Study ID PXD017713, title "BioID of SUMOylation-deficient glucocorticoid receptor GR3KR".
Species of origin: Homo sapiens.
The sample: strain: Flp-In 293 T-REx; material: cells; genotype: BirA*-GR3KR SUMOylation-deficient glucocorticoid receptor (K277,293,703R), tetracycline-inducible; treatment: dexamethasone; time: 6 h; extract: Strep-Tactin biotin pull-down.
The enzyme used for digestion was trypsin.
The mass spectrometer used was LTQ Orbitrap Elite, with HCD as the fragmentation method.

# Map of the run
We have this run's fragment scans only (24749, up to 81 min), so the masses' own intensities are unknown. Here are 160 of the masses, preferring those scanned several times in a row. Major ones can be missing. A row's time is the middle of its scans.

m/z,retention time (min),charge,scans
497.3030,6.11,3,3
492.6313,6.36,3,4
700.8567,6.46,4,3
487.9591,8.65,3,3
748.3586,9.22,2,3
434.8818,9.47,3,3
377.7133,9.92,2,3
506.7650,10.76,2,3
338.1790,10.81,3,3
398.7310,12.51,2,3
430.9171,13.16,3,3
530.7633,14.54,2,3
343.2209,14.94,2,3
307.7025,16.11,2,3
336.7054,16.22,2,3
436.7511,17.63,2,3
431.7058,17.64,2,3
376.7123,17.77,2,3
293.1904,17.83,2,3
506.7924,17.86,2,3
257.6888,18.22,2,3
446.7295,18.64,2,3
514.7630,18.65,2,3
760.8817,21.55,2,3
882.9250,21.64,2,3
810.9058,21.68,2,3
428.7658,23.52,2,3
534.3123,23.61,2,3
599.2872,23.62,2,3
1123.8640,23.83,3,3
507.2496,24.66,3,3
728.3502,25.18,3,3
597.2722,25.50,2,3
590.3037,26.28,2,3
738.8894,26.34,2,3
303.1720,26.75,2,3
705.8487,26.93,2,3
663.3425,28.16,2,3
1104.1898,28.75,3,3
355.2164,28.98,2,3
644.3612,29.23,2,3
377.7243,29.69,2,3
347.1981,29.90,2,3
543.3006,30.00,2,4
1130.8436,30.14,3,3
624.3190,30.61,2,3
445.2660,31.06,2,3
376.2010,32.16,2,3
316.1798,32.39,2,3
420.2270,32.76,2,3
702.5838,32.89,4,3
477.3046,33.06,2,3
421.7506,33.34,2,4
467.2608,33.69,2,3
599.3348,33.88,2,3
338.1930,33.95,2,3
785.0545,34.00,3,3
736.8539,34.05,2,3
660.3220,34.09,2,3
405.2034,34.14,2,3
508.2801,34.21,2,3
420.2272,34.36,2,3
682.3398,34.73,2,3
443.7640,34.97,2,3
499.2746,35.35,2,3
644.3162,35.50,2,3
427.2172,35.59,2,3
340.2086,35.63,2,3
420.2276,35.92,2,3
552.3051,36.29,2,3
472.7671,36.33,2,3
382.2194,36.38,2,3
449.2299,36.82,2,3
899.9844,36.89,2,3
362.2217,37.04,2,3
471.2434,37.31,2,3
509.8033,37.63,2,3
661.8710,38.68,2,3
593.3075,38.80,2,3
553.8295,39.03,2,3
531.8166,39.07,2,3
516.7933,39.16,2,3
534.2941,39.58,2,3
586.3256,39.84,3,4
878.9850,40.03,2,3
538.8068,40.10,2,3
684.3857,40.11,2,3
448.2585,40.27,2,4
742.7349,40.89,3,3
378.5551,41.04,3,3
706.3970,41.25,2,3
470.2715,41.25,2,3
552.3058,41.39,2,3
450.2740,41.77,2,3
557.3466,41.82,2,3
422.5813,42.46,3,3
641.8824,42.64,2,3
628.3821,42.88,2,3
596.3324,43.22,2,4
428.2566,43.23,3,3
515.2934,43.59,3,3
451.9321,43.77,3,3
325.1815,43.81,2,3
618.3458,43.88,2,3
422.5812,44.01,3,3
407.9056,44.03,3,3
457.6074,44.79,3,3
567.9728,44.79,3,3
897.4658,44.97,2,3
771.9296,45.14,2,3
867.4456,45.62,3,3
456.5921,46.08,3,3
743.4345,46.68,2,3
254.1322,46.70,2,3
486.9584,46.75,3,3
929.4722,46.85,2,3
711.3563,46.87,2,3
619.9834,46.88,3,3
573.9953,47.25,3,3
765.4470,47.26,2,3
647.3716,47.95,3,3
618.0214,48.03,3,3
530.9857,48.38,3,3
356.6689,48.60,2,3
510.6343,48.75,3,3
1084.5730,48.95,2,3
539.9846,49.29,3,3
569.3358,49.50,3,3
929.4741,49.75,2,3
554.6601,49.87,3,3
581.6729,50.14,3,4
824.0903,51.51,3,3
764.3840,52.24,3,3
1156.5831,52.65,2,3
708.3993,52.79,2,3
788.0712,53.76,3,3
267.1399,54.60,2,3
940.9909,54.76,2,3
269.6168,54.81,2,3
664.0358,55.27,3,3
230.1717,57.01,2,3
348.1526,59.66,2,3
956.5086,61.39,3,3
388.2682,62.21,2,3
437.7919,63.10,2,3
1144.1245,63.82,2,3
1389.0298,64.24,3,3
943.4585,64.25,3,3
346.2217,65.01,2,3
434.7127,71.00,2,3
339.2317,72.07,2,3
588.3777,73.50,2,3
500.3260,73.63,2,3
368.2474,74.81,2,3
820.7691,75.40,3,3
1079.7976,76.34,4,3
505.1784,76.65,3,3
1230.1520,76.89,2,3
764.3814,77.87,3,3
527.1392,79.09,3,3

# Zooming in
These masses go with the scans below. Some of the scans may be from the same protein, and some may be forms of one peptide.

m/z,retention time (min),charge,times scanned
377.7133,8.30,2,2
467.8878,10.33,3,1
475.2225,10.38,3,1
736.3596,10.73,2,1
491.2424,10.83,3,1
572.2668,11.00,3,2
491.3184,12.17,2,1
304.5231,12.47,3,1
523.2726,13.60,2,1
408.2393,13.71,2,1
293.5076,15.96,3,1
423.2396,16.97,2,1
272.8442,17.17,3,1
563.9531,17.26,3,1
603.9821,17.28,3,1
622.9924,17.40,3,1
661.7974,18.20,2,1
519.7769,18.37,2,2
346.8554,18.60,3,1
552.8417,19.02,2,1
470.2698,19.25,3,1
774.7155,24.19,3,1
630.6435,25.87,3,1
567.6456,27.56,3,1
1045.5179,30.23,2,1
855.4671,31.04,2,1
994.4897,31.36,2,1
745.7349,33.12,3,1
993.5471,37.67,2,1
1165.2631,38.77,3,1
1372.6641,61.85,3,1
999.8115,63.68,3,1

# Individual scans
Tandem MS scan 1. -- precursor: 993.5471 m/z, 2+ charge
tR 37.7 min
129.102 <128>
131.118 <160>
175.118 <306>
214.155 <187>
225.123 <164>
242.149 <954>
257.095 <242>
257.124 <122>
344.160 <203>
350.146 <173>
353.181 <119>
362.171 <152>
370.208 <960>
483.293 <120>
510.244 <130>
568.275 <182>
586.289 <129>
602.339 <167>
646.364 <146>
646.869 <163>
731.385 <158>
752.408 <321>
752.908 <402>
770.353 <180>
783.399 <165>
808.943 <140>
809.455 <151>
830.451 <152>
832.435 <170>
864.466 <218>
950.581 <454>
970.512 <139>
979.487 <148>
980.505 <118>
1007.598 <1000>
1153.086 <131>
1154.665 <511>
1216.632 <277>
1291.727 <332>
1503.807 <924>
Assigned peaks:
| m/z | ion |
|---|---|
| 175.118 | y1 +R |
| 950.581 | y9 |
| 1007.598 | y10 +G |
| 1154.665 | y11 +F |
| 1291.727 | y12 +H |
| 646.364 | y12 2+ |
| 1503.807 | y14 +PD |
| 752.408 | y14 2+ |
| 808.943 | y15 2+ +L |
| 242.149 | b2 +IQ |
| 370.208 | b3 +Q |
| 483.293 | b4 +L |
| 832.435 | b7 +PDH |
| 979.487 | b8 +F |
| 864.466 | y16-NH3 2+ |
| 225.123 | b2-NH3 |
| 353.181 | b3-NH3 |
| 510.244 | b9-NH3 2+ |
| 214.155 | a2 |
| 257.124 | QQ internal |
| 350.146 | PDH internal |
| 646.869 | y12 2+ iso1 |
| 752.908 | y14 2+ iso1 |
First choice: IQQLPDHFGPGPVNVVLR
Probability: 0.90
Protein: Sex comb on midleg-like protein 2 (SCML2, Q9UQR0)

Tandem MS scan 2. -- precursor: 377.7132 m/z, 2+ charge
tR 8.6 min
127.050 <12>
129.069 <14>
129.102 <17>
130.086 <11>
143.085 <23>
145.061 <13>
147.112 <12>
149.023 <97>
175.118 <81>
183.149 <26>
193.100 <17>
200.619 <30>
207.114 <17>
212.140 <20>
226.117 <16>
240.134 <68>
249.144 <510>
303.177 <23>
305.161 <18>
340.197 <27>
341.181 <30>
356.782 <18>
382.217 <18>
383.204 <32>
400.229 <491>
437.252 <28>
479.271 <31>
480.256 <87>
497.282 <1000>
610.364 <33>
Assigned peaks:
| m/z | ion |
|---|---|
| 175.118 | y1 +R |
| 303.177 | y2 +Q |
| 400.229 | y3 +P |
| 497.282 | y4 +P |
| 249.144 | y4 2+ |
| 610.364 | y5 +L |
| 145.061 | b2 +GS |
| 382.217 | y3-H2O |
| 383.204 | y3-NH3 |
| 479.271 | y4-H2O |
| 480.256 | y4-NH3 |
| 340.197 | y6-H2O 2+ |
| 127.050 | b2-H2O |
| 240.134 | b3-H2O |
| 226.117 | PQ internal |
First choice: GSLPPQR
Probability: 0.99
Protein: Ataxin-2-like protein (ATXN2L, Q8WWM7)

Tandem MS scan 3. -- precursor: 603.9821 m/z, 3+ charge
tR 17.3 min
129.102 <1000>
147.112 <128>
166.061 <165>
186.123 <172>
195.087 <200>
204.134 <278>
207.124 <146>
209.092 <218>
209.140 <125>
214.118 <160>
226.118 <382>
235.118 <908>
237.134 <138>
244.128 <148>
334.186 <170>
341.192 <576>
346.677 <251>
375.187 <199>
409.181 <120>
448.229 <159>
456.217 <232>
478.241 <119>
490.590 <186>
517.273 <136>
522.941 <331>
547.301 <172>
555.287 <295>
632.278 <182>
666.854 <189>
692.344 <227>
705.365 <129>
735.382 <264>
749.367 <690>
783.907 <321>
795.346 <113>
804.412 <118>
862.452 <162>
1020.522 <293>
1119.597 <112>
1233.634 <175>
Assigned peaks:
| m/z | ion |
|---|---|
| 147.112 | y1 +K |
| 204.134 | y2 +G |
| 341.192 | y3 +H |
| 456.217 | y4 +D |
| 555.287 | y5 +V |
| 692.344 | y6 +H |
| 346.677 | y6 2+ |
| 749.367 | y7 +G |
| 375.187 | y7 2+ |
| 862.452 | y8 +I |
| 1020.522 | y10 +GT |
| 1119.597 | y11 +V |
| 1233.634 | y12 +N |
| 666.854 | y13 2+ +V |
| 490.590 | y14 3+ +H |
| 783.907 | y15 2+ +P |
| 522.941 | y15 3+ |
| 244.128 | b2 +DK |
| 478.241 | b4 +PH |
| 735.382 | b14 2+ |
| 129.102 | y1-H2O |
| 186.123 | y2-H2O |
| 226.118 | b2-H2O |
| 195.087 | GH internal |
| 207.124 | PH-CO internal |
| 209.140 | HV-CO internal |
| 214.118 | VN internal |
| 235.118 | PH internal |
| 237.134 | HV internal |
| 334.186 | PHV internal |
| 409.181 | GHVD internal |
| 448.229 | PHVN internal |
| 547.301 | PHVNV internal |
First choice: DKPHVNVGTIGHVDHGK
Probability: 0.99
Protein: Elongation factor Tu, mitochondrial (TUFM, P49411)

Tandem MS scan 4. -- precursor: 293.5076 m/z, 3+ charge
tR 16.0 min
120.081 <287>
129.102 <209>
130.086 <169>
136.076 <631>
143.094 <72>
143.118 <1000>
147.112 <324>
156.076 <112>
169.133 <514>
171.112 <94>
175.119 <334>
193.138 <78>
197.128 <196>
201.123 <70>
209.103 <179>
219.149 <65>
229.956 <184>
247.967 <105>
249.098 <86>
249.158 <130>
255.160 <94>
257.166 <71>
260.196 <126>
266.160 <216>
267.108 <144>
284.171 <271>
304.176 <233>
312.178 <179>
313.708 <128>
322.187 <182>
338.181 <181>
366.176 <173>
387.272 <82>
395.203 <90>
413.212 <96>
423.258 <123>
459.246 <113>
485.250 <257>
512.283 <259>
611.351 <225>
Assigned peaks:
| m/z | ion |
|---|---|
| 147.112 | y1 +K |
| 284.171 | y2 +H |
| 413.212 | y3 +E |
| 512.283 | y4 +V |
| 611.351 | y5 +V |
| 171.112 | b2 +GI |
| 129.102 | y1-H2O |
| 130.086 | y1-NH3 |
| 266.160 | y2-H2O |
| 395.203 | y3-H2O |
| 143.118 | a2 |
| 366.176 | VEH internal |
First choice: GIPVVEHK
Probability: 0.99
Protein: DNA topoisomerase 2-alpha (TOP2A, P11388) (or a close relative)

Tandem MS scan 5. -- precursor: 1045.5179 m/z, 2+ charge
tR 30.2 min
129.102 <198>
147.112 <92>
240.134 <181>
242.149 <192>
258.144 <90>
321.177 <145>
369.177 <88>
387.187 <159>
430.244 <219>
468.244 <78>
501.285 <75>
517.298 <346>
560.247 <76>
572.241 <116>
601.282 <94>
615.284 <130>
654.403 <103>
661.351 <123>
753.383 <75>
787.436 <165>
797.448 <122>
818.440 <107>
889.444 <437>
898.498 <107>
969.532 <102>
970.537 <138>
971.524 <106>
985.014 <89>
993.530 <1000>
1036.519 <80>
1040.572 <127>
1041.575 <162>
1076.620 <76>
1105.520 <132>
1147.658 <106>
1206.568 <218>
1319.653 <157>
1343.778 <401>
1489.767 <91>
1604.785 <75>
Assigned peaks:
| m/z | ion |
|---|---|
| 147.112 | y1 +K |
| 321.177 | y3 +SS |
| 517.298 | y5 +PV |
| 661.351 | y7 +GS |
| 889.444 | y9 +PM |
| 1105.520 | y11 +SE |
| 1206.568 | y12 +T |
| 1319.653 | y13 +L |
| 1489.767 | y15 +GL |
| 1604.785 | y16 +D |
| 258.144 | b2 +EK |
| 387.187 | b3 +E |
| 601.282 | b5 +VD |
| 129.102 | y1-H2O |
| 240.134 | b2-H2O |
| 369.177 | b3-H2O |
| 468.244 | b4-H2O |
| 753.383 | b7-H2O |
| 1036.519 | p-H2O 2+ |
First choice: EKEVDGLLTSEPMGSPVSSK
Probability: 0.99
Protein: Ataxin-2-like protein (ATXN2L, Q8WWM7)

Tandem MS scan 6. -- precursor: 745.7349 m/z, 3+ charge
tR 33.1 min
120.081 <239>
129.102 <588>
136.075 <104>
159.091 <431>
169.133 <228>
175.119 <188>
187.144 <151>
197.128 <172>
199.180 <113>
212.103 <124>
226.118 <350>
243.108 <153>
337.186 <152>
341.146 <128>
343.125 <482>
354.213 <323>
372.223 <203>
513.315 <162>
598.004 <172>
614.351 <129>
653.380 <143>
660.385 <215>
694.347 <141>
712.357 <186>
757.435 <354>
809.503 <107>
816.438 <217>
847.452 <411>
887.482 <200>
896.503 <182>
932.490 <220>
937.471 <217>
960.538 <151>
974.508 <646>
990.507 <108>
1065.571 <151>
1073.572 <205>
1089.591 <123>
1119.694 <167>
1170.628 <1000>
Assigned peaks:
| m/z | ion |
|---|---|
| 175.119 | y1 +R |
| 653.380 | y5 |
| 816.438 | y6 +Y |
| 887.482 | y7 +A |
| 974.508 | y8 +S |
| 1073.572 | y9 +V |
| 1170.628 | y10 +P |
| 932.490 | y16 2+ |
| 129.102 | b2 2+ +KK |
| 372.223 | b3 +D |
| 712.357 | b6 +PNE |
| 937.471 | b8 +PQ |
| 1065.571 | b9 +K |
| 354.213 | b3-H2O |
| 694.347 | b6-H2O |
| 169.133 | PV-CO internal |
| 197.128 | PV internal |
| 212.103 | PN internal |
| 226.118 | PQ internal |
| 341.146 | PNE internal |
| 120.081 | F immonium |
| 136.075 | Y immonium |
First choice: KKDPNEPQKPVSAYALFFR
Probability: 0.99
Protein: TOX high mobility group box family member 4 (TOX4, O94842) (or a close relative)

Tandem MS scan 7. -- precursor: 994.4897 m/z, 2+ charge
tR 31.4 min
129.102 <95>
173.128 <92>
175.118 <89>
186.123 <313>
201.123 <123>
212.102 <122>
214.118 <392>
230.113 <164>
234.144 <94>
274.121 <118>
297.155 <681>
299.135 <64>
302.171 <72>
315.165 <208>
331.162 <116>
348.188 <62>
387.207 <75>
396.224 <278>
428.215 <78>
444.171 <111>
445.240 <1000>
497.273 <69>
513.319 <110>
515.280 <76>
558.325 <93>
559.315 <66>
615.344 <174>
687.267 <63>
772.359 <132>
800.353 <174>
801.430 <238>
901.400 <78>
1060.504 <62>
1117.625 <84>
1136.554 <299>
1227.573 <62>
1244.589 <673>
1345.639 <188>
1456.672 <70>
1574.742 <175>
Assigned peaks:
| m/z | ion |
|---|---|
| 234.144 | y2 +SK |
| 348.188 | y3 +N |
| 445.240 | y4 +P |
| 558.325 | y5 +L |
| 615.344 | y6 +G |
| 801.430 | y7 +W |
| 1060.504 | y10 +SGD |
| 1244.589 | y12 +PS |
| 1345.639 | y13 +T |
| 1574.742 | y15 +TQ |
| 214.118 | b2 +NV |
| 315.165 | b3 +T |
| 515.280 | b5 +VT |
| 129.102 | y1-H2O |
| 331.162 | y3-NH3 |
| 428.215 | y4-NH3 |
| 1456.672 | y14-NH3 |
| 297.155 | b3-H2O |
| 396.224 | b4-H2O |
| 497.273 | b5-H2O |
| 186.123 | a2 |
| 173.128 | VT-CO internal |
| 201.123 | VT internal |
| 212.102 | PN internal |
| 230.113 | TQ internal |
| 299.135 | PNS internal |
| 302.171 | TVT internal |
| 444.171 | PSSGD internal |
First choice: NVTVTQTPSSGDWGLPNSK
Probability: 0.99
Protein: Nuclear receptor coactivator 3 (NCOA3, Q9Y6Q9)

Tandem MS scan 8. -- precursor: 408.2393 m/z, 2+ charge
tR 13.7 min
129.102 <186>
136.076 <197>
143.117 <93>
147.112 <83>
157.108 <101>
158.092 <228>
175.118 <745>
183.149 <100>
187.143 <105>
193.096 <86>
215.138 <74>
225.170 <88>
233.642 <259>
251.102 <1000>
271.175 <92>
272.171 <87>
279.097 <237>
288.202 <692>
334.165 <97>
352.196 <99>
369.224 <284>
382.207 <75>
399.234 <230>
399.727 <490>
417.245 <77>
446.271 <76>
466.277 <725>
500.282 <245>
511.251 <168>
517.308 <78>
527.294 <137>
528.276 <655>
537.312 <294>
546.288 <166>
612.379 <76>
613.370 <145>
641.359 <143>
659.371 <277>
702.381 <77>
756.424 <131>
Assigned peaks:
| m/z | ion |
|---|---|
| 175.118 | y1 +R |
| 288.202 | y2 +I |
| 417.245 | y3 +E |
| 399.234 | b4 |
| 528.276 | b5 +E |
| 641.359 | b6 +I |
| 157.108 | y1-H2O |
| 158.092 | y1-NH3 |
| 271.175 | y2-NH3 |
| 382.207 | b4-NH3 |
| 511.251 | b5-NH3 |
| 500.282 | a5 |
| 399.727 | p-NH3 2+ |
First choice: AAQKEIR
Probability: 0.60

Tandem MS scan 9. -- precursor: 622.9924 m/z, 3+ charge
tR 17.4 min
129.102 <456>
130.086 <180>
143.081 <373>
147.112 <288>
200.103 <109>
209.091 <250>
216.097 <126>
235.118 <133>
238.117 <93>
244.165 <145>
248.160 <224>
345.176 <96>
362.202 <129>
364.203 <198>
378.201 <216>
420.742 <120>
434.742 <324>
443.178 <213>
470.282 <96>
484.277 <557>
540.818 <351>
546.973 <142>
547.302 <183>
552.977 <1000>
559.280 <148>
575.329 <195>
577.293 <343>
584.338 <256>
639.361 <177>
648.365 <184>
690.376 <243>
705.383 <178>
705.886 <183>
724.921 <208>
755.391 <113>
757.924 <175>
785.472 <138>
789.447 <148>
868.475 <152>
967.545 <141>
Assigned peaks:
| m/z | ion |
|---|---|
| 147.112 | y1 +K |
| 129.102 | y1-H2O |
| 130.086 | y1-NH3 |
| 755.391 | y14-NH3 2+ |
First choice: DKPHVNVGTIGHVDH[+57.0215]GK
Probability: 0.10
Alternatives: DKPHVNVGTIGH[+57.0215]VDHGK - 0.10; DKPH[+57.0215]VNVGTIGHVDHGK - 0.10
Positional isomers that this scan does not fully resolve.
Protein: Elongation factor Tu, mitochondrial (TUFM, P49411), if the peptide is right

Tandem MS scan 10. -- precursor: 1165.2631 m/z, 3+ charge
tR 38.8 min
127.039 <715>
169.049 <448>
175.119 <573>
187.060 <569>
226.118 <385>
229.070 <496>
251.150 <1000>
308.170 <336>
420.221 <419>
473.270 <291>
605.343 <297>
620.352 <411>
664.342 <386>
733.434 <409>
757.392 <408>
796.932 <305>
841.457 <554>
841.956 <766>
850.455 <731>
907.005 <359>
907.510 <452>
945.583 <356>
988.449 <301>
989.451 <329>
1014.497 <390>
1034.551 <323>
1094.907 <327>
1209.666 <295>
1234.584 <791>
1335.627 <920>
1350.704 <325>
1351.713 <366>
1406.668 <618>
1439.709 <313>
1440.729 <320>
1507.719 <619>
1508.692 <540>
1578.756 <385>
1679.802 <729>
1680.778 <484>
Assigned peaks:
| m/z | ion |
|---|---|
| 175.119 | y1 +R |
| 420.221 | y4 +SSA |
| 757.392 | y7 +SHL |
| 1014.497 | y9 +QE |
| 1234.584 | y11 +GY |
| 1335.627 | y12 +T |
| 1406.668 | y13 +A |
| 1507.719 | y14 +T |
| 1578.756 | y15 +A |
| 1679.802 | y16 +T |
| 251.150 | b2 +LH |
| 308.170 | b3 +G |
| 620.352 | b6 +LQA |
| 733.434 | b7 +I |
| 945.583 | b9 +LV |
| 850.455 | b17 2+ |
| 907.005 | b18 2+ +I |
| 841.457 | b17-H2O 2+ |
| 841.956 | b17-NH3 2+ |
| 1034.551 | b21-H2O 2+ |
| 907.510 | b18 2+ iso1 |
First choice: LHGLQAILVHEASGTTAITATATGYQESHLSSAR as its M+2 isotope
Probability: 0.90
Protein: Nuclear pore membrane glycoprotein 210 (NUP210, Q8TEM1)

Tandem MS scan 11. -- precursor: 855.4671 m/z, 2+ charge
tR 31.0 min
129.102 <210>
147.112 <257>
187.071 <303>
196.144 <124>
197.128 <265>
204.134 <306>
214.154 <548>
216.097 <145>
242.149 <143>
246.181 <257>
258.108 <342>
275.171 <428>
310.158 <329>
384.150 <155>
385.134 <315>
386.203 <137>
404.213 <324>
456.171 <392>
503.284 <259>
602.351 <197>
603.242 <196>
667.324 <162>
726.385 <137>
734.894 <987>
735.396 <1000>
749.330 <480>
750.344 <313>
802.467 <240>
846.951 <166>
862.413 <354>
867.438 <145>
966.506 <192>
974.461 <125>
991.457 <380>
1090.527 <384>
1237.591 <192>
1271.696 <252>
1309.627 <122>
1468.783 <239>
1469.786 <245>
Assigned peaks:
| m/z | ion |
|---|---|
| 147.112 | y1 +K |
| 204.134 | y2 +G |
| 275.171 | y3 +A |
| 404.213 | y4 +E |
| 503.284 | y5 +V |
| 602.351 | y6 +V |
| 802.467 | y8 +TV |
| 1468.783 | y12 |
| 734.894 | y12 2+ |
| 242.149 | b2 +QL |
| 129.102 | y1-H2O |
| 386.203 | y4-H2O |
| 726.385 | y12-NH3 2+ |
| 214.154 | a2 |
| 846.951 | p-NH3 2+ |
| 258.108 | EAG internal |
| 667.324 | PSQK[+226.0776] internal |
| 867.438 | PSQK[+226.0776]TV internal |
| 735.396 | y12 2+ iso1 |
| 1469.786 | y12 iso1 |
First choice: QLPSQK[+226.0776]TVVVEAGK
Probability: 0.85
Protein: TOX high mobility group box family member 4 (TOX4, O94842)

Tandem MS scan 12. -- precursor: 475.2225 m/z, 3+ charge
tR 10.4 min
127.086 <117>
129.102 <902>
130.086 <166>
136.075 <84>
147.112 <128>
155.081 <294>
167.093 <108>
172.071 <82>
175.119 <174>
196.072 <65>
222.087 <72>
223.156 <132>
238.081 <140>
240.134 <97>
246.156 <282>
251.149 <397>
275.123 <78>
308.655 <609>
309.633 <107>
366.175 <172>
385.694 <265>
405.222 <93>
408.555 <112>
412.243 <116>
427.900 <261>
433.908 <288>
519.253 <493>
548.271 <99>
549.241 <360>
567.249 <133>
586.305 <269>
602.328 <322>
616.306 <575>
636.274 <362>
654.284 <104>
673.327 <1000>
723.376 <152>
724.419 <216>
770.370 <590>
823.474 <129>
Assigned peaks:
| m/z | ion |
|---|---|
| 175.119 | y1 +R |
| 246.156 | y2 +A |
| 519.253 | y5 +GSE |
| 616.306 | y6 +P |
| 308.655 | y6 2+ |
| 673.327 | y7 +G |
| 770.370 | y8 +P |
| 385.694 | y8 2+ |
| 251.149 | b2 +HL |
| 366.175 | b3 +D |
| 567.249 | b5 +NS |
| 654.284 | b6 +S |
| 549.241 | b5-H2O |
| 275.123 | b5-H2O 2+ |
| 636.274 | b6-H2O |
| 223.156 | a2 |
| 127.086 | PG-CO internal |
| 155.081 | PG internal |
First choice: HLDNSSPGPGSEAR
Probability: 0.99
Protein: Ataxin-2-like protein (ATXN2L, Q8WWM7)

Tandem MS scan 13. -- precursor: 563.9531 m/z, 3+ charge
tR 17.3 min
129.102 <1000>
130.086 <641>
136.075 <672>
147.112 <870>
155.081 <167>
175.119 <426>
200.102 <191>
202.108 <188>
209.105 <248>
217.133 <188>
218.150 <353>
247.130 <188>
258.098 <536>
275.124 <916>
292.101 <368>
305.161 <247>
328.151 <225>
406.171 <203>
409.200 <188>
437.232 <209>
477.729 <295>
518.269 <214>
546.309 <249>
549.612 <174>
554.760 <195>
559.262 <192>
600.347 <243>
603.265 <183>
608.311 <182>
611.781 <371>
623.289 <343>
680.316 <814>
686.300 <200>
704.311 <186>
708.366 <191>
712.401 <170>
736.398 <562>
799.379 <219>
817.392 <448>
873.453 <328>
Assigned peaks:
| m/z | ion |
|---|---|
| 147.112 | y1 +K |
| 218.150 | y2 +A |
| 736.398 | y6 |
| 873.453 | y7 +H |
| 437.232 | y7 2+ |
| 708.366 | y12 2+ |
| 518.269 | y13 3+ +H |
| 275.124 | b2 +HH |
| 603.265 | b5 +AQE |
| 704.311 | b6 +T |
| 817.392 | b7 +L |
| 409.200 | b7 2+ |
| 477.729 | b8 2+ +H |
| 559.262 | b9 2+ +Y |
| 623.289 | b10 2+ +Q |
| 680.316 | b11 2+ +N |
| 129.102 | y1-H2O |
| 130.086 | y1-NH3 |
| 328.151 | b3-H2O |
| 686.300 | b6-H2O |
| 799.379 | b7-H2O |
| 247.130 | a2 |
| 200.102 | AQ internal |
| 209.105 | HA internal |
| 406.171 | YQN internal |
| 136.075 | Y immonium |
First choice: HHAQETLHYQNLAK
Probability: 0.99
Protein: Retinoic acid-induced protein 1 (RAI1, Q7Z5J4)

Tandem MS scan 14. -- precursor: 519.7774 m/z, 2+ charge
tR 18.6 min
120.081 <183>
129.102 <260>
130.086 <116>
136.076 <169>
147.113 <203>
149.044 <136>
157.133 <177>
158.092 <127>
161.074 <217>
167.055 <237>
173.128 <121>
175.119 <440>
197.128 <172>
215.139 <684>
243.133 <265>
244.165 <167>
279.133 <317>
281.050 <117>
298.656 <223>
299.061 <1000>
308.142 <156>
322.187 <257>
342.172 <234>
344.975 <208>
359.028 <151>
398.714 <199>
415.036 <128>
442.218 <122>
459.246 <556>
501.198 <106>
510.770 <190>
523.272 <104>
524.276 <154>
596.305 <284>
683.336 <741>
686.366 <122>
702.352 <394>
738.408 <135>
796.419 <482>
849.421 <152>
Assigned peaks:
| m/z | ion |
|---|---|
| 175.119 | y1 +R |
| 322.187 | y2 +F |
| 459.246 | y3 +H |
| 596.305 | y4 +H |
| 298.656 | y4 2+ |
| 683.336 | y5 +S |
| 342.172 | y5 2+ |
| 796.419 | y6 +L |
| 398.714 | y6 2+ |
| 243.133 | b2 +EL |
| 158.092 | y1-NH3 |
| 442.218 | y3-NH3 |
| 215.139 | a2 |
| 510.770 | p-H2O 2+ |
| 120.081 | F immonium |
First choice: ELLSHHFR
Probability: 0.99
Protein: Nuclear receptor coactivator 3 (NCOA3, Q9Y6Q9)

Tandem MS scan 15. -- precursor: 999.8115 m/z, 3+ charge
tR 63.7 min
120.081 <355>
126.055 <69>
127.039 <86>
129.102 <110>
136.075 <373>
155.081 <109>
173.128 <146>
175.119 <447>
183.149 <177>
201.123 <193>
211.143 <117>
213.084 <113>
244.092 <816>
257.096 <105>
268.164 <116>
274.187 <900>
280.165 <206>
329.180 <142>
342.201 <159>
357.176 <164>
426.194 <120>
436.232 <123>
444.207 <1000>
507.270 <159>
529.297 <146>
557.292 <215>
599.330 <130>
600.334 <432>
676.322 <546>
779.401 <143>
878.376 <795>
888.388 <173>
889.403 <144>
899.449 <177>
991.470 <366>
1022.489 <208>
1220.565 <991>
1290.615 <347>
Assigned peaks:
| m/z | ion |
|---|---|
| 175.119 | y1 +R |
| 274.187 | y2 +V |
| 676.322 | y6 |
| 878.376 | y8 +SD |
| 991.470 | y9 +I |
| 1290.615 | y12 +GEL |
| 1220.565 | y22 2+ |
| 201.123 | b2 +SL |
| 329.180 | b3 +Q |
| 444.207 | b4 +D |
| 557.292 | b5 +I |
| 426.194 | b4-H2O |
| 173.128 | a2 |
| 529.297 | a5 |
| 155.081 | PG internal |
| 183.149 | IP-CO internal |
| 211.143 | IP internal |
| 244.092 | QD internal |
| 357.176 | LQD internal |
| 120.081 | F immonium |
| 136.075 | Y immonium |
First choice: SLQDIPPGTFVC[+57.0215]EYVGELISDSEADVR as its M+1 isotope
Probability: 0.90
Protein: Histone-lysine N-methyltransferase EHMT1 (EHMT1, Q9H9B1)

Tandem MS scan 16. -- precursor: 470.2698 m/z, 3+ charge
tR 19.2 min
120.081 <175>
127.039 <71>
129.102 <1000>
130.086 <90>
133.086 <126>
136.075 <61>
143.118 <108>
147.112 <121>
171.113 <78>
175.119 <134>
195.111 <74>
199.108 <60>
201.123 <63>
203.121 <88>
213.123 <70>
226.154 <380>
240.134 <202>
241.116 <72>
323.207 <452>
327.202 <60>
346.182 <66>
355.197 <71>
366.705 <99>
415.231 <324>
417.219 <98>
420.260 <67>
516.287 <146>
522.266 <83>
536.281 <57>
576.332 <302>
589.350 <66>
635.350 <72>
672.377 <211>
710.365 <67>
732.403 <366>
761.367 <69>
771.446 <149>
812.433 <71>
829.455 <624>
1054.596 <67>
Assigned peaks:
| m/z | ion |
|---|---|
| 147.112 | y1 +K |
| 522.266 | y4 +NNF |
| 635.350 | y5 +L |
| 732.403 | y6 +P |
| 366.705 | y6 2+ |
| 829.455 | y7 +P |
| 415.231 | y7 2+ |
| 1054.596 | y9 +PK |
| 576.332 | y10 2+ +P |
| 355.197 | b3 +KEP |
| 129.102 | y1-H2O |
| 130.086 | y1-NH3 |
| 812.433 | y7-NH3 |
| 240.134 | b2-H2O |
| 241.116 | b2-NH3 |
| 327.202 | a3 |
| 195.111 | PP internal |
| 226.154 | PK internal |
| 323.207 | PPK internal |
| 420.260 | PPKP internal |
| 536.281 | PPLNN internal |
| 120.081 | F immonium |
First choice: KEPPKPPLNNFK
Probability: 0.99
Protein: Sex comb on midleg-like protein 2 (SCML2, Q9UQR0)

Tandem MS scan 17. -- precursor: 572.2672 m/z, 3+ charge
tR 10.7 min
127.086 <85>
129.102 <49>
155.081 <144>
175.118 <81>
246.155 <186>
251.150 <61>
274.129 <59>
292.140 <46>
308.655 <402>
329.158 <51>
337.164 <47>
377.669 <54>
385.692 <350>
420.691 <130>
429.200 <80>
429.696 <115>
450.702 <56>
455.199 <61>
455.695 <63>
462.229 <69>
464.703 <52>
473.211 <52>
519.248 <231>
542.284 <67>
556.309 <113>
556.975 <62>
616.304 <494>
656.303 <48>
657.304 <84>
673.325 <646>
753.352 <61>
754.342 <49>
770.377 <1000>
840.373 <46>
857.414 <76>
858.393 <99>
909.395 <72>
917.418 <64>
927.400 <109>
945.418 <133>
Relative to scan 12, this peptide measures about 291.13 Da heavier. Shared peaks include that scan's y1, y2, y5, y6, y6 2+, y7, y8 and y8 2+. Shifted by that mass: that scan's b2 to 542.284 (b5 here), b3 to 657.304 (b6 here), b6 to 945.418 (b9 here).
Assigned peaks:
| m/z | ion |
|---|---|
| 175.118 | y1 +R |
| 246.155 | y2 +A |
| 462.229 | y4 +SE |
| 519.248 | y5 +G |
| 616.304 | y6 +P |
| 308.655 | y6 2+ |
| 673.325 | y7 +G |
| 337.164 | y7 2+ |
| 770.377 | y8 +P |
| 385.692 | y8 2+ |
| 857.414 | y9 +S |
| 155.081 | b2 +GP |
| 292.140 | b3 +H |
| 429.200 | b4 +H |
| 542.284 | b5 +L |
| 657.304 | b6 +D |
| 329.158 | b6 2+ |
| 429.696 | b8 2+ +NS |
| 945.418 | b9 +S |
| 473.211 | b9 2+ |
| 656.303 | y7-NH3 |
| 274.129 | b3-H2O |
| 377.669 | b7-NH3 2+ |
| 840.373 | b8-H2O |
| 420.691 | b8-H2O 2+ |
| 927.400 | b9-H2O |
| 464.703 | b9-NH3 2+ |
| 127.086 | a2 |
| 917.418 | a9 |
| 251.150 | HL internal |
First choice: GPHHLDNSSPGPGSEAR
Probability: 0.99
Protein: Ataxin-2-like protein (ATXN2L, Q8WWM7)

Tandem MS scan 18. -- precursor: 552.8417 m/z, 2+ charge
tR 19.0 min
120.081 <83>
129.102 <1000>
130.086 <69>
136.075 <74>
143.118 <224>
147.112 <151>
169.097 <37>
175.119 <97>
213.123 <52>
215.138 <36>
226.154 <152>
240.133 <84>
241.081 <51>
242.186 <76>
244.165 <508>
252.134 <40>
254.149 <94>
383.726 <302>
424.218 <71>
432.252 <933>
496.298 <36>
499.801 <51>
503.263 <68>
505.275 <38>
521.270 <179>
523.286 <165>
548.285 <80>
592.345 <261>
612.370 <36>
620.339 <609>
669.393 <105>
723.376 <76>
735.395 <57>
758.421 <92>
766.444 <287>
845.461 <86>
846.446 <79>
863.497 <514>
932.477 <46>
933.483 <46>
Assigned peaks:
| m/z | ion |
|---|---|
| 147.112 | y1 +K |
| 244.165 | y2 +P |
| 612.370 | y6 |
| 669.393 | y7 +G |
| 766.444 | y8 +P |
| 383.726 | y8 2+ |
| 863.497 | y9 +P |
| 432.252 | y9 2+ |
| 496.298 | y10 2+ +K |
| 242.186 | b2 +IK |
| 129.102 | y1-H2O |
| 130.086 | y1-NH3 |
| 226.154 | y2-H2O |
| 252.134 | PPG internal |
| 424.218 | PGPTA internal |
| 521.270 | PPGPTA internal |
| 523.286 | PGPTAV internal |
First choice: IKPPGPTAVPK
Probability: 0.99
Protein: Sex comb on midleg-like protein 2 (SCML2, Q9UQR0)

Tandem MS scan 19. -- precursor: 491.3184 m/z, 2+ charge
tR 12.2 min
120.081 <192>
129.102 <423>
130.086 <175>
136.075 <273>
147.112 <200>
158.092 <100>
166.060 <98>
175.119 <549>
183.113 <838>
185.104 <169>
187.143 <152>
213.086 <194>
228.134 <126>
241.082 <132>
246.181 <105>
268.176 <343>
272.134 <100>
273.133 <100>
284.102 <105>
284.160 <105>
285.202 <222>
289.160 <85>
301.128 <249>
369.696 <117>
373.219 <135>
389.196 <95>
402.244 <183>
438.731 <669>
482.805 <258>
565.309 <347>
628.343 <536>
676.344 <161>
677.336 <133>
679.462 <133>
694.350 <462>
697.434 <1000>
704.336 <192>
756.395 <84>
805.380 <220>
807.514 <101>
Assigned peaks:
| m/z | ion |
|---|---|
| 175.119 | y1 +R |
| 697.434 | y6 |
| 285.202 | b2 +KR |
| 679.462 | b6 |
| 807.514 | b7 +Q |
| 158.092 | y1-NH3 |
| 268.176 | b2-NH3 |
| 482.805 | p-NH3 2+ |
First choice: KRPLALQR
Probability: 0.90
Protein: U3 small nucleolar RNA-interacting protein 2 (RRP9, O43818)

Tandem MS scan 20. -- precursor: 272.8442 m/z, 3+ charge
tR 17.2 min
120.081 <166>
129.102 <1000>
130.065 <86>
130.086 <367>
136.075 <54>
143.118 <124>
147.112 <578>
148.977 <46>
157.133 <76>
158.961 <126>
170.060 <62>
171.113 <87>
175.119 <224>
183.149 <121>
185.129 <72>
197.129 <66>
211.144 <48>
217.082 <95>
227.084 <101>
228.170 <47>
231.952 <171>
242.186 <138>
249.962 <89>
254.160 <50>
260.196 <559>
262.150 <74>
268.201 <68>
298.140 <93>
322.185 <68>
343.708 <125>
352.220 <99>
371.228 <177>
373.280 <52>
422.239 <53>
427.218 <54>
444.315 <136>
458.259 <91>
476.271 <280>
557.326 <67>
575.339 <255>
Assigned peaks:
| m/z | ion |
|---|---|
| 147.112 | y1 +K |
| 260.196 | y2 +L |
| 476.271 | y4 +SE |
| 575.339 | y5 +V |
| 352.220 | y6 2+ +K |
| 242.186 | b2 +LK |
| 557.326 | b5 +VSE |
| 129.102 | y1-H2O |
| 130.086 | y1-NH3 |
| 371.228 | y3-H2O |
| 458.259 | y4-H2O |
| 343.708 | y6-NH3 2+ |
| 217.082 | SE internal |
| 228.170 | KV internal |
First choice: LKVSELK
Probability: 0.99
Protein: Heterogeneous nuclear ribonucleoprotein U (HNRNPU, Q00839) (or a close relative)

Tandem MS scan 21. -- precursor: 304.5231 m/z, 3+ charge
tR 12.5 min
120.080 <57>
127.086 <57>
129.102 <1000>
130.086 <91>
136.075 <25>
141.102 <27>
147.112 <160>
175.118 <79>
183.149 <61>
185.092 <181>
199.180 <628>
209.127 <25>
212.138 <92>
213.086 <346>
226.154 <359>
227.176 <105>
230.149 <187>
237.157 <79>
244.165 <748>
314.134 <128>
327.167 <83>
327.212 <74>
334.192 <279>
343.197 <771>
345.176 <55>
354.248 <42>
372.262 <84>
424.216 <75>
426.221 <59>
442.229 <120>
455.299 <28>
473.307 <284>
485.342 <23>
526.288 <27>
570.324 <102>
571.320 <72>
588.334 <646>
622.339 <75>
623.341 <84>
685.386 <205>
Assigned peaks:
| m/z | ion |
|---|---|
| 147.112 | y1 +K |
| 588.334 | y5 |
| 685.386 | y6 +P |
| 343.197 | y6 2+ |
| 227.176 | b2 +LL |
| 129.102 | y1-H2O |
| 130.086 | y1-NH3 |
| 570.324 | y5-H2O |
| 334.192 | y6-H2O 2+ |
| 199.180 | a2 |
| 442.229 | AQIE internal |
First choice: LLPAQIEK
Probability: 0.85
Protein: Adenylate kinase 9 (AK9, Q5TCS8)

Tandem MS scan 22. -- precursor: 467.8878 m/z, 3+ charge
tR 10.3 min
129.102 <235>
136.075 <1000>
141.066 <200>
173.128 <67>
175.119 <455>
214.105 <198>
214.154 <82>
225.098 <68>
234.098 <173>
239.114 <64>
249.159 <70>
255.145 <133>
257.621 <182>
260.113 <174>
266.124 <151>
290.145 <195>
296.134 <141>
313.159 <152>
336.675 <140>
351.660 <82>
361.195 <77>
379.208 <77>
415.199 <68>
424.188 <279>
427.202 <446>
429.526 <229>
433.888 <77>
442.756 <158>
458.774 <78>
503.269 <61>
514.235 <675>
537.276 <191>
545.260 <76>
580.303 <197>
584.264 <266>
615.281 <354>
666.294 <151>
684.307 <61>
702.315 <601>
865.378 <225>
Assigned peaks:
| m/z | ion |
|---|---|
| 175.119 | y1 +R |
| 290.145 | y2 +D |
| 427.202 | y3 +H |
| 214.105 | y3 2+ |
| 514.235 | y4 +S |
| 257.621 | y4 2+ |
| 615.281 | y5 +T |
| 702.315 | y6 +S |
| 351.660 | y6 2+ |
| 865.378 | y7 +Y |
| 415.199 | y10 3+ +HQL |
| 296.134 | b3 +GTH |
| 424.188 | b4 +Q |
| 537.276 | b5 +L |
| 684.307 | y6-H2O |
| 141.066 | b2-H2O |
| 225.098 | SH internal |
| 239.114 | TH internal |
| 266.124 | HQ internal |
| 379.208 | HQL internal |
| 136.075 | Y immonium |
First choice: GTHQLYSTSHDR
Probability: 0.99
Protein: U3 small nucleolar RNA-interacting protein 2 (RRP9, O43818)

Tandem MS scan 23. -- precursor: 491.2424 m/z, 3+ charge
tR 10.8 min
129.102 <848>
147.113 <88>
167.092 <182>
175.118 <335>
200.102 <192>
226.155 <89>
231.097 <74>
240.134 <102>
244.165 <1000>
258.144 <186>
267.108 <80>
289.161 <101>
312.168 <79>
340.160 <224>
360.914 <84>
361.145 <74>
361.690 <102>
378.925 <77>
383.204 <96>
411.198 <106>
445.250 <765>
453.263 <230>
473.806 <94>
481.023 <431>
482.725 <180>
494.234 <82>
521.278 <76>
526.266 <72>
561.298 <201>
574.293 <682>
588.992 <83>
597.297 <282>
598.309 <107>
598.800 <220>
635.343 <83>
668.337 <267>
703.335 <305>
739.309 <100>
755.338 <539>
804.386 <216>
Assigned peaks:
| m/z | ion |
|---|---|
| 175.118 | y1 +R |
| 289.161 | y2 +N |
| 445.250 | y4 +GV |
| 574.293 | y5 +E |
| 703.335 | y6 +E |
| 804.386 | y7 +T |
| 258.144 | b2 +KE |
| 526.266 | b6 |
| 597.297 | b7 +A |
| 668.337 | b8 +A |
| 240.134 | b2-H2O |
| 200.102 | GAA internal |
| 340.160 | PGGGA internal |
| 411.198 | PGGGAA internal |
First choice: KEPGGGAATEEGVNR
Probability: 0.99
Protein: Serine/threonine-protein kinase greatwall (MASTL, Q96GX5)

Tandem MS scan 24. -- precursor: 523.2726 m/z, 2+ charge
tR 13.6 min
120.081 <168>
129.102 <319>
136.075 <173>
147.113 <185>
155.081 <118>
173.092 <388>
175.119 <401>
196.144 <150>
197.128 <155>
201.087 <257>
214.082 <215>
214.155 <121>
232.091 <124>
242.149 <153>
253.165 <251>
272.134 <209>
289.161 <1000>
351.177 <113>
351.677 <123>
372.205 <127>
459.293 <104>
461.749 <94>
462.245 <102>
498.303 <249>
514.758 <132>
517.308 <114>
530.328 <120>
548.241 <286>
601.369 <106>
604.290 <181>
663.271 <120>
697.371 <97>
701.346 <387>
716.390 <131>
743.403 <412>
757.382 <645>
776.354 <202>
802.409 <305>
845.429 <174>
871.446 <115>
Assigned peaks:
| m/z | ion |
|---|---|
| 175.119 | y1 +R |
| 289.161 | y2 +N |
| 548.241 | y5 +GSD |
| 663.271 | y6 +D |
| 776.354 | y7 +L |
| 498.303 | b4 |
| 757.382 | b7 +GSD |
| 272.134 | y2-NH3 |
| 253.165 | b2-NH3 |
| 514.758 | p-NH3 2+ |
First choice: LRLDGSDNR
Probability: 0.99
Protein: Sex comb on midleg-like protein 2 (SCML2, Q9UQR0)

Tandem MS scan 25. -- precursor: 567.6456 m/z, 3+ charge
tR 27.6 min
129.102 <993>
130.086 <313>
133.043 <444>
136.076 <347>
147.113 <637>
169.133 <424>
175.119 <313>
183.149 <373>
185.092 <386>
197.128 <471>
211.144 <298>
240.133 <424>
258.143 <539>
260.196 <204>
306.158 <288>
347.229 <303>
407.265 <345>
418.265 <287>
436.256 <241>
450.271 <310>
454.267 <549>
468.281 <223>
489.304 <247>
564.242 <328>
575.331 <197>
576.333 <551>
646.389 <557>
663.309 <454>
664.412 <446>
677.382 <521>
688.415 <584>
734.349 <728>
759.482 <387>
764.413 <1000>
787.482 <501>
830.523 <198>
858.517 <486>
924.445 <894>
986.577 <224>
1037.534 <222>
Assigned peaks:
| m/z | ion |
|---|---|
| 147.113 | y1 +K |
| 260.196 | y2 +L |
| 347.229 | y3 +S |
| 418.265 | y4 +A |
| 489.304 | y5 +A |
| 576.333 | y6 +S |
| 677.382 | y7 +T |
| 764.413 | y8 +S |
| 924.445 | y9 +C[+57.0215] |
| 1037.534 | y10 +I |
| 258.143 | b2 +EK |
| 468.281 | b4 +PL |
| 129.102 | y1-H2O |
| 130.086 | y1-NH3 |
| 240.133 | b2-H2O |
| 450.271 | b4-H2O |
| 646.389 | b6-H2O |
| 759.482 | b7-H2O |
| 169.133 | PV-CO internal |
| 183.149 | PL-CO internal |
| 197.128 | PV internal |
| 211.144 | PL internal |
| 407.265 | PLPV internal |
| 133.043 | C(cam) immonium |
First choice: EKPLPVIC[+57.0215]STSAASLK
Probability: 0.99
Protein: Sex comb on midleg-like protein 2 (SCML2, Q9UQR0)

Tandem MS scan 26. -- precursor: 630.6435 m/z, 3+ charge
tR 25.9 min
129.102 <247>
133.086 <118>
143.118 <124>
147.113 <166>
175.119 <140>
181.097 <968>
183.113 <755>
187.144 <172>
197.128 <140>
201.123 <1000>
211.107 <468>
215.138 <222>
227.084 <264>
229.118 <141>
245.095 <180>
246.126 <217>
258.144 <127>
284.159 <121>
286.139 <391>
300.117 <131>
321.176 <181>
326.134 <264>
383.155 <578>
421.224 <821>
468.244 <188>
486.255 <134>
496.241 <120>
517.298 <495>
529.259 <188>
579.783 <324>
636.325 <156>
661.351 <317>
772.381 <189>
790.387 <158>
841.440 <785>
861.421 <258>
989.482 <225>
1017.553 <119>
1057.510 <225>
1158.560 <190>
Assigned peaks:
| m/z | ion |
|---|---|
| 147.113 | y1 +K |
| 321.176 | y3 +SS |
| 517.298 | y5 +PV |
| 661.351 | y7 +GS |
| 229.118 | b2 +EV |
| 129.102 | y1-H2O |
| 211.107 | b2-H2O |
| 326.134 | b3-H2O |
| 383.155 | b4-H2O |
| 496.241 | b5-H2O |
| 201.123 | a2 |
| 284.159 | SPV internal |
| 286.139 | DGL internal |
First choice: EVDGLLTSEPM[+57.0215]GSPVSSK
Probability: 0.20
Alternatives: EVDGLLTSE[+57.0215]PMGSPVSSK - 0.05
Positional isomers that this scan does not fully resolve.
Protein: Ataxin-2-like protein (ATXN2L, Q8WWM7), if the peptide is right

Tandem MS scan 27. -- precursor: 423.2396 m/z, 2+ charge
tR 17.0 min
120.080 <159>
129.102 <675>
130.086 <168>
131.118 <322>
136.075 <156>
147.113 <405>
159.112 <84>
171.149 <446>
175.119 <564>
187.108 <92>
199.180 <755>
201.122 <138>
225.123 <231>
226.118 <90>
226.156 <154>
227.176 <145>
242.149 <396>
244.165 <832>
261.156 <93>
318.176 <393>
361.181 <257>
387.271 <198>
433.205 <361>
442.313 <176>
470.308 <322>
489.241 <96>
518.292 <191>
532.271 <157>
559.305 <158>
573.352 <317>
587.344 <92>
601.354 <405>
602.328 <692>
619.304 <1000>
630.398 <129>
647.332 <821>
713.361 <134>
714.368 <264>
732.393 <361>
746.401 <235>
Assigned peaks:
| m/z | ion |
|---|---|
| 147.113 | y1 +K |
| 261.156 | y2 +N |
| 318.176 | y3 +G |
| 433.205 | y4 +D |
| 532.271 | y5 +V |
| 619.304 | y6 +S |
| 732.393 | y7 +L |
| 227.176 | b2 +IL |
| 129.102 | y1-H2O |
| 130.086 | y1-NH3 |
| 199.180 | a2 |
First choice: ILSVDGNK
Probability: 0.99
Protein: Transcription elongation factor SPT5 (SUPT5H, O00267)

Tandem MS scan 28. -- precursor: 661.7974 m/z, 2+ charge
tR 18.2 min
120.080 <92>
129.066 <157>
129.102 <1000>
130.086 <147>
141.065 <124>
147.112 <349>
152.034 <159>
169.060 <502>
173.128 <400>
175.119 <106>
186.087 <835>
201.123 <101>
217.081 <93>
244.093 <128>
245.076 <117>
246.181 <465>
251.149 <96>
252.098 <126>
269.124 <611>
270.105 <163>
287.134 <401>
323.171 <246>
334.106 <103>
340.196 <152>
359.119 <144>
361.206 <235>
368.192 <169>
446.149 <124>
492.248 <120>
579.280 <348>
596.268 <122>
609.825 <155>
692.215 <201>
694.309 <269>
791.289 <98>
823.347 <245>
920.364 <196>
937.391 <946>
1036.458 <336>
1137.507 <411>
Assigned peaks:
| m/z | ion |
|---|---|
| 147.112 | y1 +K |
| 246.181 | y2 +V |
| 361.206 | y3 +D |
| 492.248 | y4 +M |
| 579.280 | y5 +S |
| 694.309 | y6 +D |
| 823.347 | y7 +E |
| 937.391 | y8 +N |
| 1036.458 | y9 +V |
| 1137.507 | y10 +T |
| 186.087 | b2 +GQ |
| 287.134 | b3 +T |
| 129.102 | y1-H2O |
| 130.086 | y1-NH3 |
| 920.364 | y8-NH3 |
| 169.060 | b2-NH3 |
| 269.124 | b3-H2O |
| 270.105 | b3-NH3 |
| 368.192 | b4-H2O |
| 173.128 | TV-CO internal |
| 201.123 | TV internal |
| 217.081 | ED-CO internal |
| 244.093 | NE internal |
| 245.076 | ED internal |
| 334.106 | DSM internal |
| 359.119 | NED internal |
| 446.149 | NEDS internal |
First choice: GQTVNEDSMDVK
Probability: 0.99
Protein: Sex comb on midleg-like protein 2 (SCML2, Q9UQR0)

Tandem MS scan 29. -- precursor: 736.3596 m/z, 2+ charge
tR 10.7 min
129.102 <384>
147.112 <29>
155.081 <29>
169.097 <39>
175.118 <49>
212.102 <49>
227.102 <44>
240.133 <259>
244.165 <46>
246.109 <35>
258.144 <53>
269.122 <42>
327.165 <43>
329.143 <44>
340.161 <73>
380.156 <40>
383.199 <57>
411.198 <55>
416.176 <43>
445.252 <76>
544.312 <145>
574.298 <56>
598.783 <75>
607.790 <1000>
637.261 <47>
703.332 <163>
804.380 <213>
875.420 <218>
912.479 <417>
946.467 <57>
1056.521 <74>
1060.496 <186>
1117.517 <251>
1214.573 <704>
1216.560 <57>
Same neutral mass as scan 23, at another charge and at about the same time. The peaks in common include scan 23's b2, y1, y4, y5, y6 and y7.
Assigned peaks:
| m/z | ion |
|---|---|
| 175.118 | y1 +R |
| 445.252 | y4 +GVN |
| 574.298 | y5 +E |
| 703.332 | y6 +E |
| 804.380 | y7 +T |
| 875.420 | y8 +A |
| 946.467 | y9 +A |
| 1060.496 | y11 +GG |
| 1117.517 | y12 +G |
| 1214.573 | y13 +P |
| 607.790 | y13 2+ |
| 258.144 | b2 +KE |
| 598.783 | y13-H2O 2+ |
| 240.133 | b2-H2O |
| 155.081 | PG internal |
| 212.102 | PGG internal |
| 227.102 | EP internal |
| 269.122 | PGGG internal |
| 340.161 | PGGGA internal |
| 411.198 | PGGGAA internal |
First choice: KEPGGGAATEEGVNR
Probability: 0.99
Protein: Serine/threonine-protein kinase greatwall (MASTL, Q96GX5)

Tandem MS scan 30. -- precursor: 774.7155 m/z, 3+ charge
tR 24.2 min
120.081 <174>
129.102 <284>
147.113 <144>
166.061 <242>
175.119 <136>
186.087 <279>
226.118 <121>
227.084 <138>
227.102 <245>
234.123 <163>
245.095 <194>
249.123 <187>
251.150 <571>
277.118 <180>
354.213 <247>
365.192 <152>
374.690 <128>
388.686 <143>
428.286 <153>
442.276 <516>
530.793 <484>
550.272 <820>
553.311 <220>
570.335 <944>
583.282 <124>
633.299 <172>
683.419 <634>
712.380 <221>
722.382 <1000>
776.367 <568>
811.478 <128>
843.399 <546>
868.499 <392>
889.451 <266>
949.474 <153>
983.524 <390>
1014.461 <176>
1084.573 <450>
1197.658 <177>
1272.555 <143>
Assigned peaks: no assignments
First choice: unidentified

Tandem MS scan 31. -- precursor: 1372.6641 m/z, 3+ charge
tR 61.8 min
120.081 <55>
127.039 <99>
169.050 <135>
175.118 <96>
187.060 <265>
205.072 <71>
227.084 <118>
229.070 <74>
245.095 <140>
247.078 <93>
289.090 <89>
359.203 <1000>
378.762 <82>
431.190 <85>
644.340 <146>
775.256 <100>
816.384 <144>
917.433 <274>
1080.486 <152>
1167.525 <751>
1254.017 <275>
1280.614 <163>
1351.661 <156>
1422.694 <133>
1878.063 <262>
Assigned peaks: no assignments
First choice: no reliable match

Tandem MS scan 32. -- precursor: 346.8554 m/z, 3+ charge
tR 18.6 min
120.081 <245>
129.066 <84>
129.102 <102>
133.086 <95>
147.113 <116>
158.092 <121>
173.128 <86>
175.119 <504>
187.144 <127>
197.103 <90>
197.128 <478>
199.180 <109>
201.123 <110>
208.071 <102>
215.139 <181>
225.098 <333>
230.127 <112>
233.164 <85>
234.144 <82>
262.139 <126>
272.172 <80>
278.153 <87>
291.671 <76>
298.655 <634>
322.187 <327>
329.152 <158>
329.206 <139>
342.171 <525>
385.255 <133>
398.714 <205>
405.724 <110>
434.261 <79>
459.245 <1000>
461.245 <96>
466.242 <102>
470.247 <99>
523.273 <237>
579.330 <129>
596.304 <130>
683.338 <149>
Same neutral mass as scan 14, at another charge and at about the same time. The peaks in common include that scan's y1, y2, y3, y4, y4 2+, y5, y5 2+ and y6 2+.
Assigned peaks:
| m/z | ion |
|---|---|
| 175.119 | y1 +R |
| 322.187 | y2 +F |
| 459.245 | y3 +H |
| 230.127 | y3 2+ |
| 596.304 | y4 +H |
| 298.655 | y4 2+ |
| 683.338 | y5 +S |
| 342.171 | y5 2+ |
| 398.714 | y6 2+ +L |
| 158.092 | y1-NH3 |
| 215.139 | a2 |
| 173.128 | LS-CO internal |
| 197.103 | SH-CO internal |
| 201.123 | LS internal |
| 225.098 | SH internal |
| 120.081 | F immonium |
First choice: ELLSHHFR
Probability: 0.99
Protein: Nuclear receptor coactivator 3 (NCOA3, Q9Y6Q9)

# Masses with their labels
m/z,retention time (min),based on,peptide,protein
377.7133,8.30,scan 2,GSLPPQR,ATXN2L
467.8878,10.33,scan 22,GTHQLYSTSHDR,RRP9
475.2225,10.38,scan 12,HLDNSSPGPGSEAR,ATXN2L
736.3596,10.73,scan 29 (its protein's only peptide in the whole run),KEPGGGAATEEGVNR,MASTL (rests on one peptide)
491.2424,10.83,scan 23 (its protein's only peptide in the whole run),KEPGGGAATEEGVNR,MASTL (rests on one peptide)
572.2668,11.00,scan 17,GPHHLDNSSPGPGSEAR,ATXN2L
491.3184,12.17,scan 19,KRPLALQR,RRP9
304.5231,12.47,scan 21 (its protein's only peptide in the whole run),LLPAQIEK,AK9 (rests on one peptide)
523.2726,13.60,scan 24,LRLDGSDNR,SCML2
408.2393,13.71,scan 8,AAQKEIR (uncertain),-
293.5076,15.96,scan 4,GIPVVEHK,TOP2A (or a close relative)
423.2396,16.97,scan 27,ILSVDGNK,SUPT5H
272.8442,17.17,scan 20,LKVSELK,HNRNPU (or a close relative)
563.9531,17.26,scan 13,HHAQETLHYQNLAK,RAI1
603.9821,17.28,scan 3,DKPHVNVGTIGHVDHGK,TUFM
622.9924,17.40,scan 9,DKPHVNVGTIGHVDH[+57.0215]GK (only a guess),"TUFM, if the peptide is right"
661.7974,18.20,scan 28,GQTVNEDSMDVK,SCML2
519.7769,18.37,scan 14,ELLSHHFR,NCOA3
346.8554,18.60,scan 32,ELLSHHFR,NCOA3
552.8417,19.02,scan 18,IKPPGPTAVPK,SCML2
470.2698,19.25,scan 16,KEPPKPPLNNFK,SCML2
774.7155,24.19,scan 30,unknown,-
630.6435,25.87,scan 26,EVDGLLTSEPM[+57.0215]GSPVSSK (only a guess),"ATXN2L, if the peptide is right"
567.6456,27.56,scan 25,EKPLPVIC[+57.0215]STSAASLK,SCML2
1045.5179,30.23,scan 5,EKEVDGLLTSEPMGSPVSSK,ATXN2L
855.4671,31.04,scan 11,QLPSQK[+226.0776]TVVVEAGK,TOX4
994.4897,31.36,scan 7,NVTVTQTPSSGDWGLPNSK,NCOA3
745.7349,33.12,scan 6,KKDPNEPQKPVSAYALFFR,TOX4 (or a close relative)
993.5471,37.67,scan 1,IQQLPDHFGPGPVNVVLR,SCML2
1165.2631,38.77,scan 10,LHGLQAILVHEASGTTAITATATGYQESHLSSAR as its M+2 isotope,NUP210
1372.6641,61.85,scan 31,unknown,-
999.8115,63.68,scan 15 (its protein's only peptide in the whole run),SLQDIPPGTFVC[+57.0215]EYVGELISDSEADVR as its M+1 isotope,EHMT1 (rests on one peptide)

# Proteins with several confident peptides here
- Scans 1, 16, 18, 24, 25 and 28: 6 peptides of Sex comb on midleg-like protein 2 (SCML2, Q9UQR0). These scans cover residues 2-13, 95-103, 162-173, 286-296, 317-332 and 376-393 of its 700 residues.
- Scans 2, 5, 12 and 17: 4 peptides of Ataxin-2-like protein (ATXN2L, Q8WWM7). These scans cover residues 383-399, 580-599 and 749-755 of its 1075 residues. Scan 26 may belong here too.
- Scans 6 and 11: 2 peptides of TOX high mobility group box family member 4 (TOX4, O94842). These scans cover residues 194-207 and 217-235 of its 621 residues. 1 of the peptides could also come from a close relative.
- Scans 7, 14 and 32: 2 peptides of Nuclear receptor coactivator 3 (NCOA3, Q9Y6Q9). These scans cover residues 908-926 and 1232-1239 of its 1424 residues.
- Scans 19 and 22: 2 peptides of U3 small nucleolar RNA-interacting protein 2 (RRP9, O43818). These scans cover residues 252-263 and 355-362 of its 475 residues.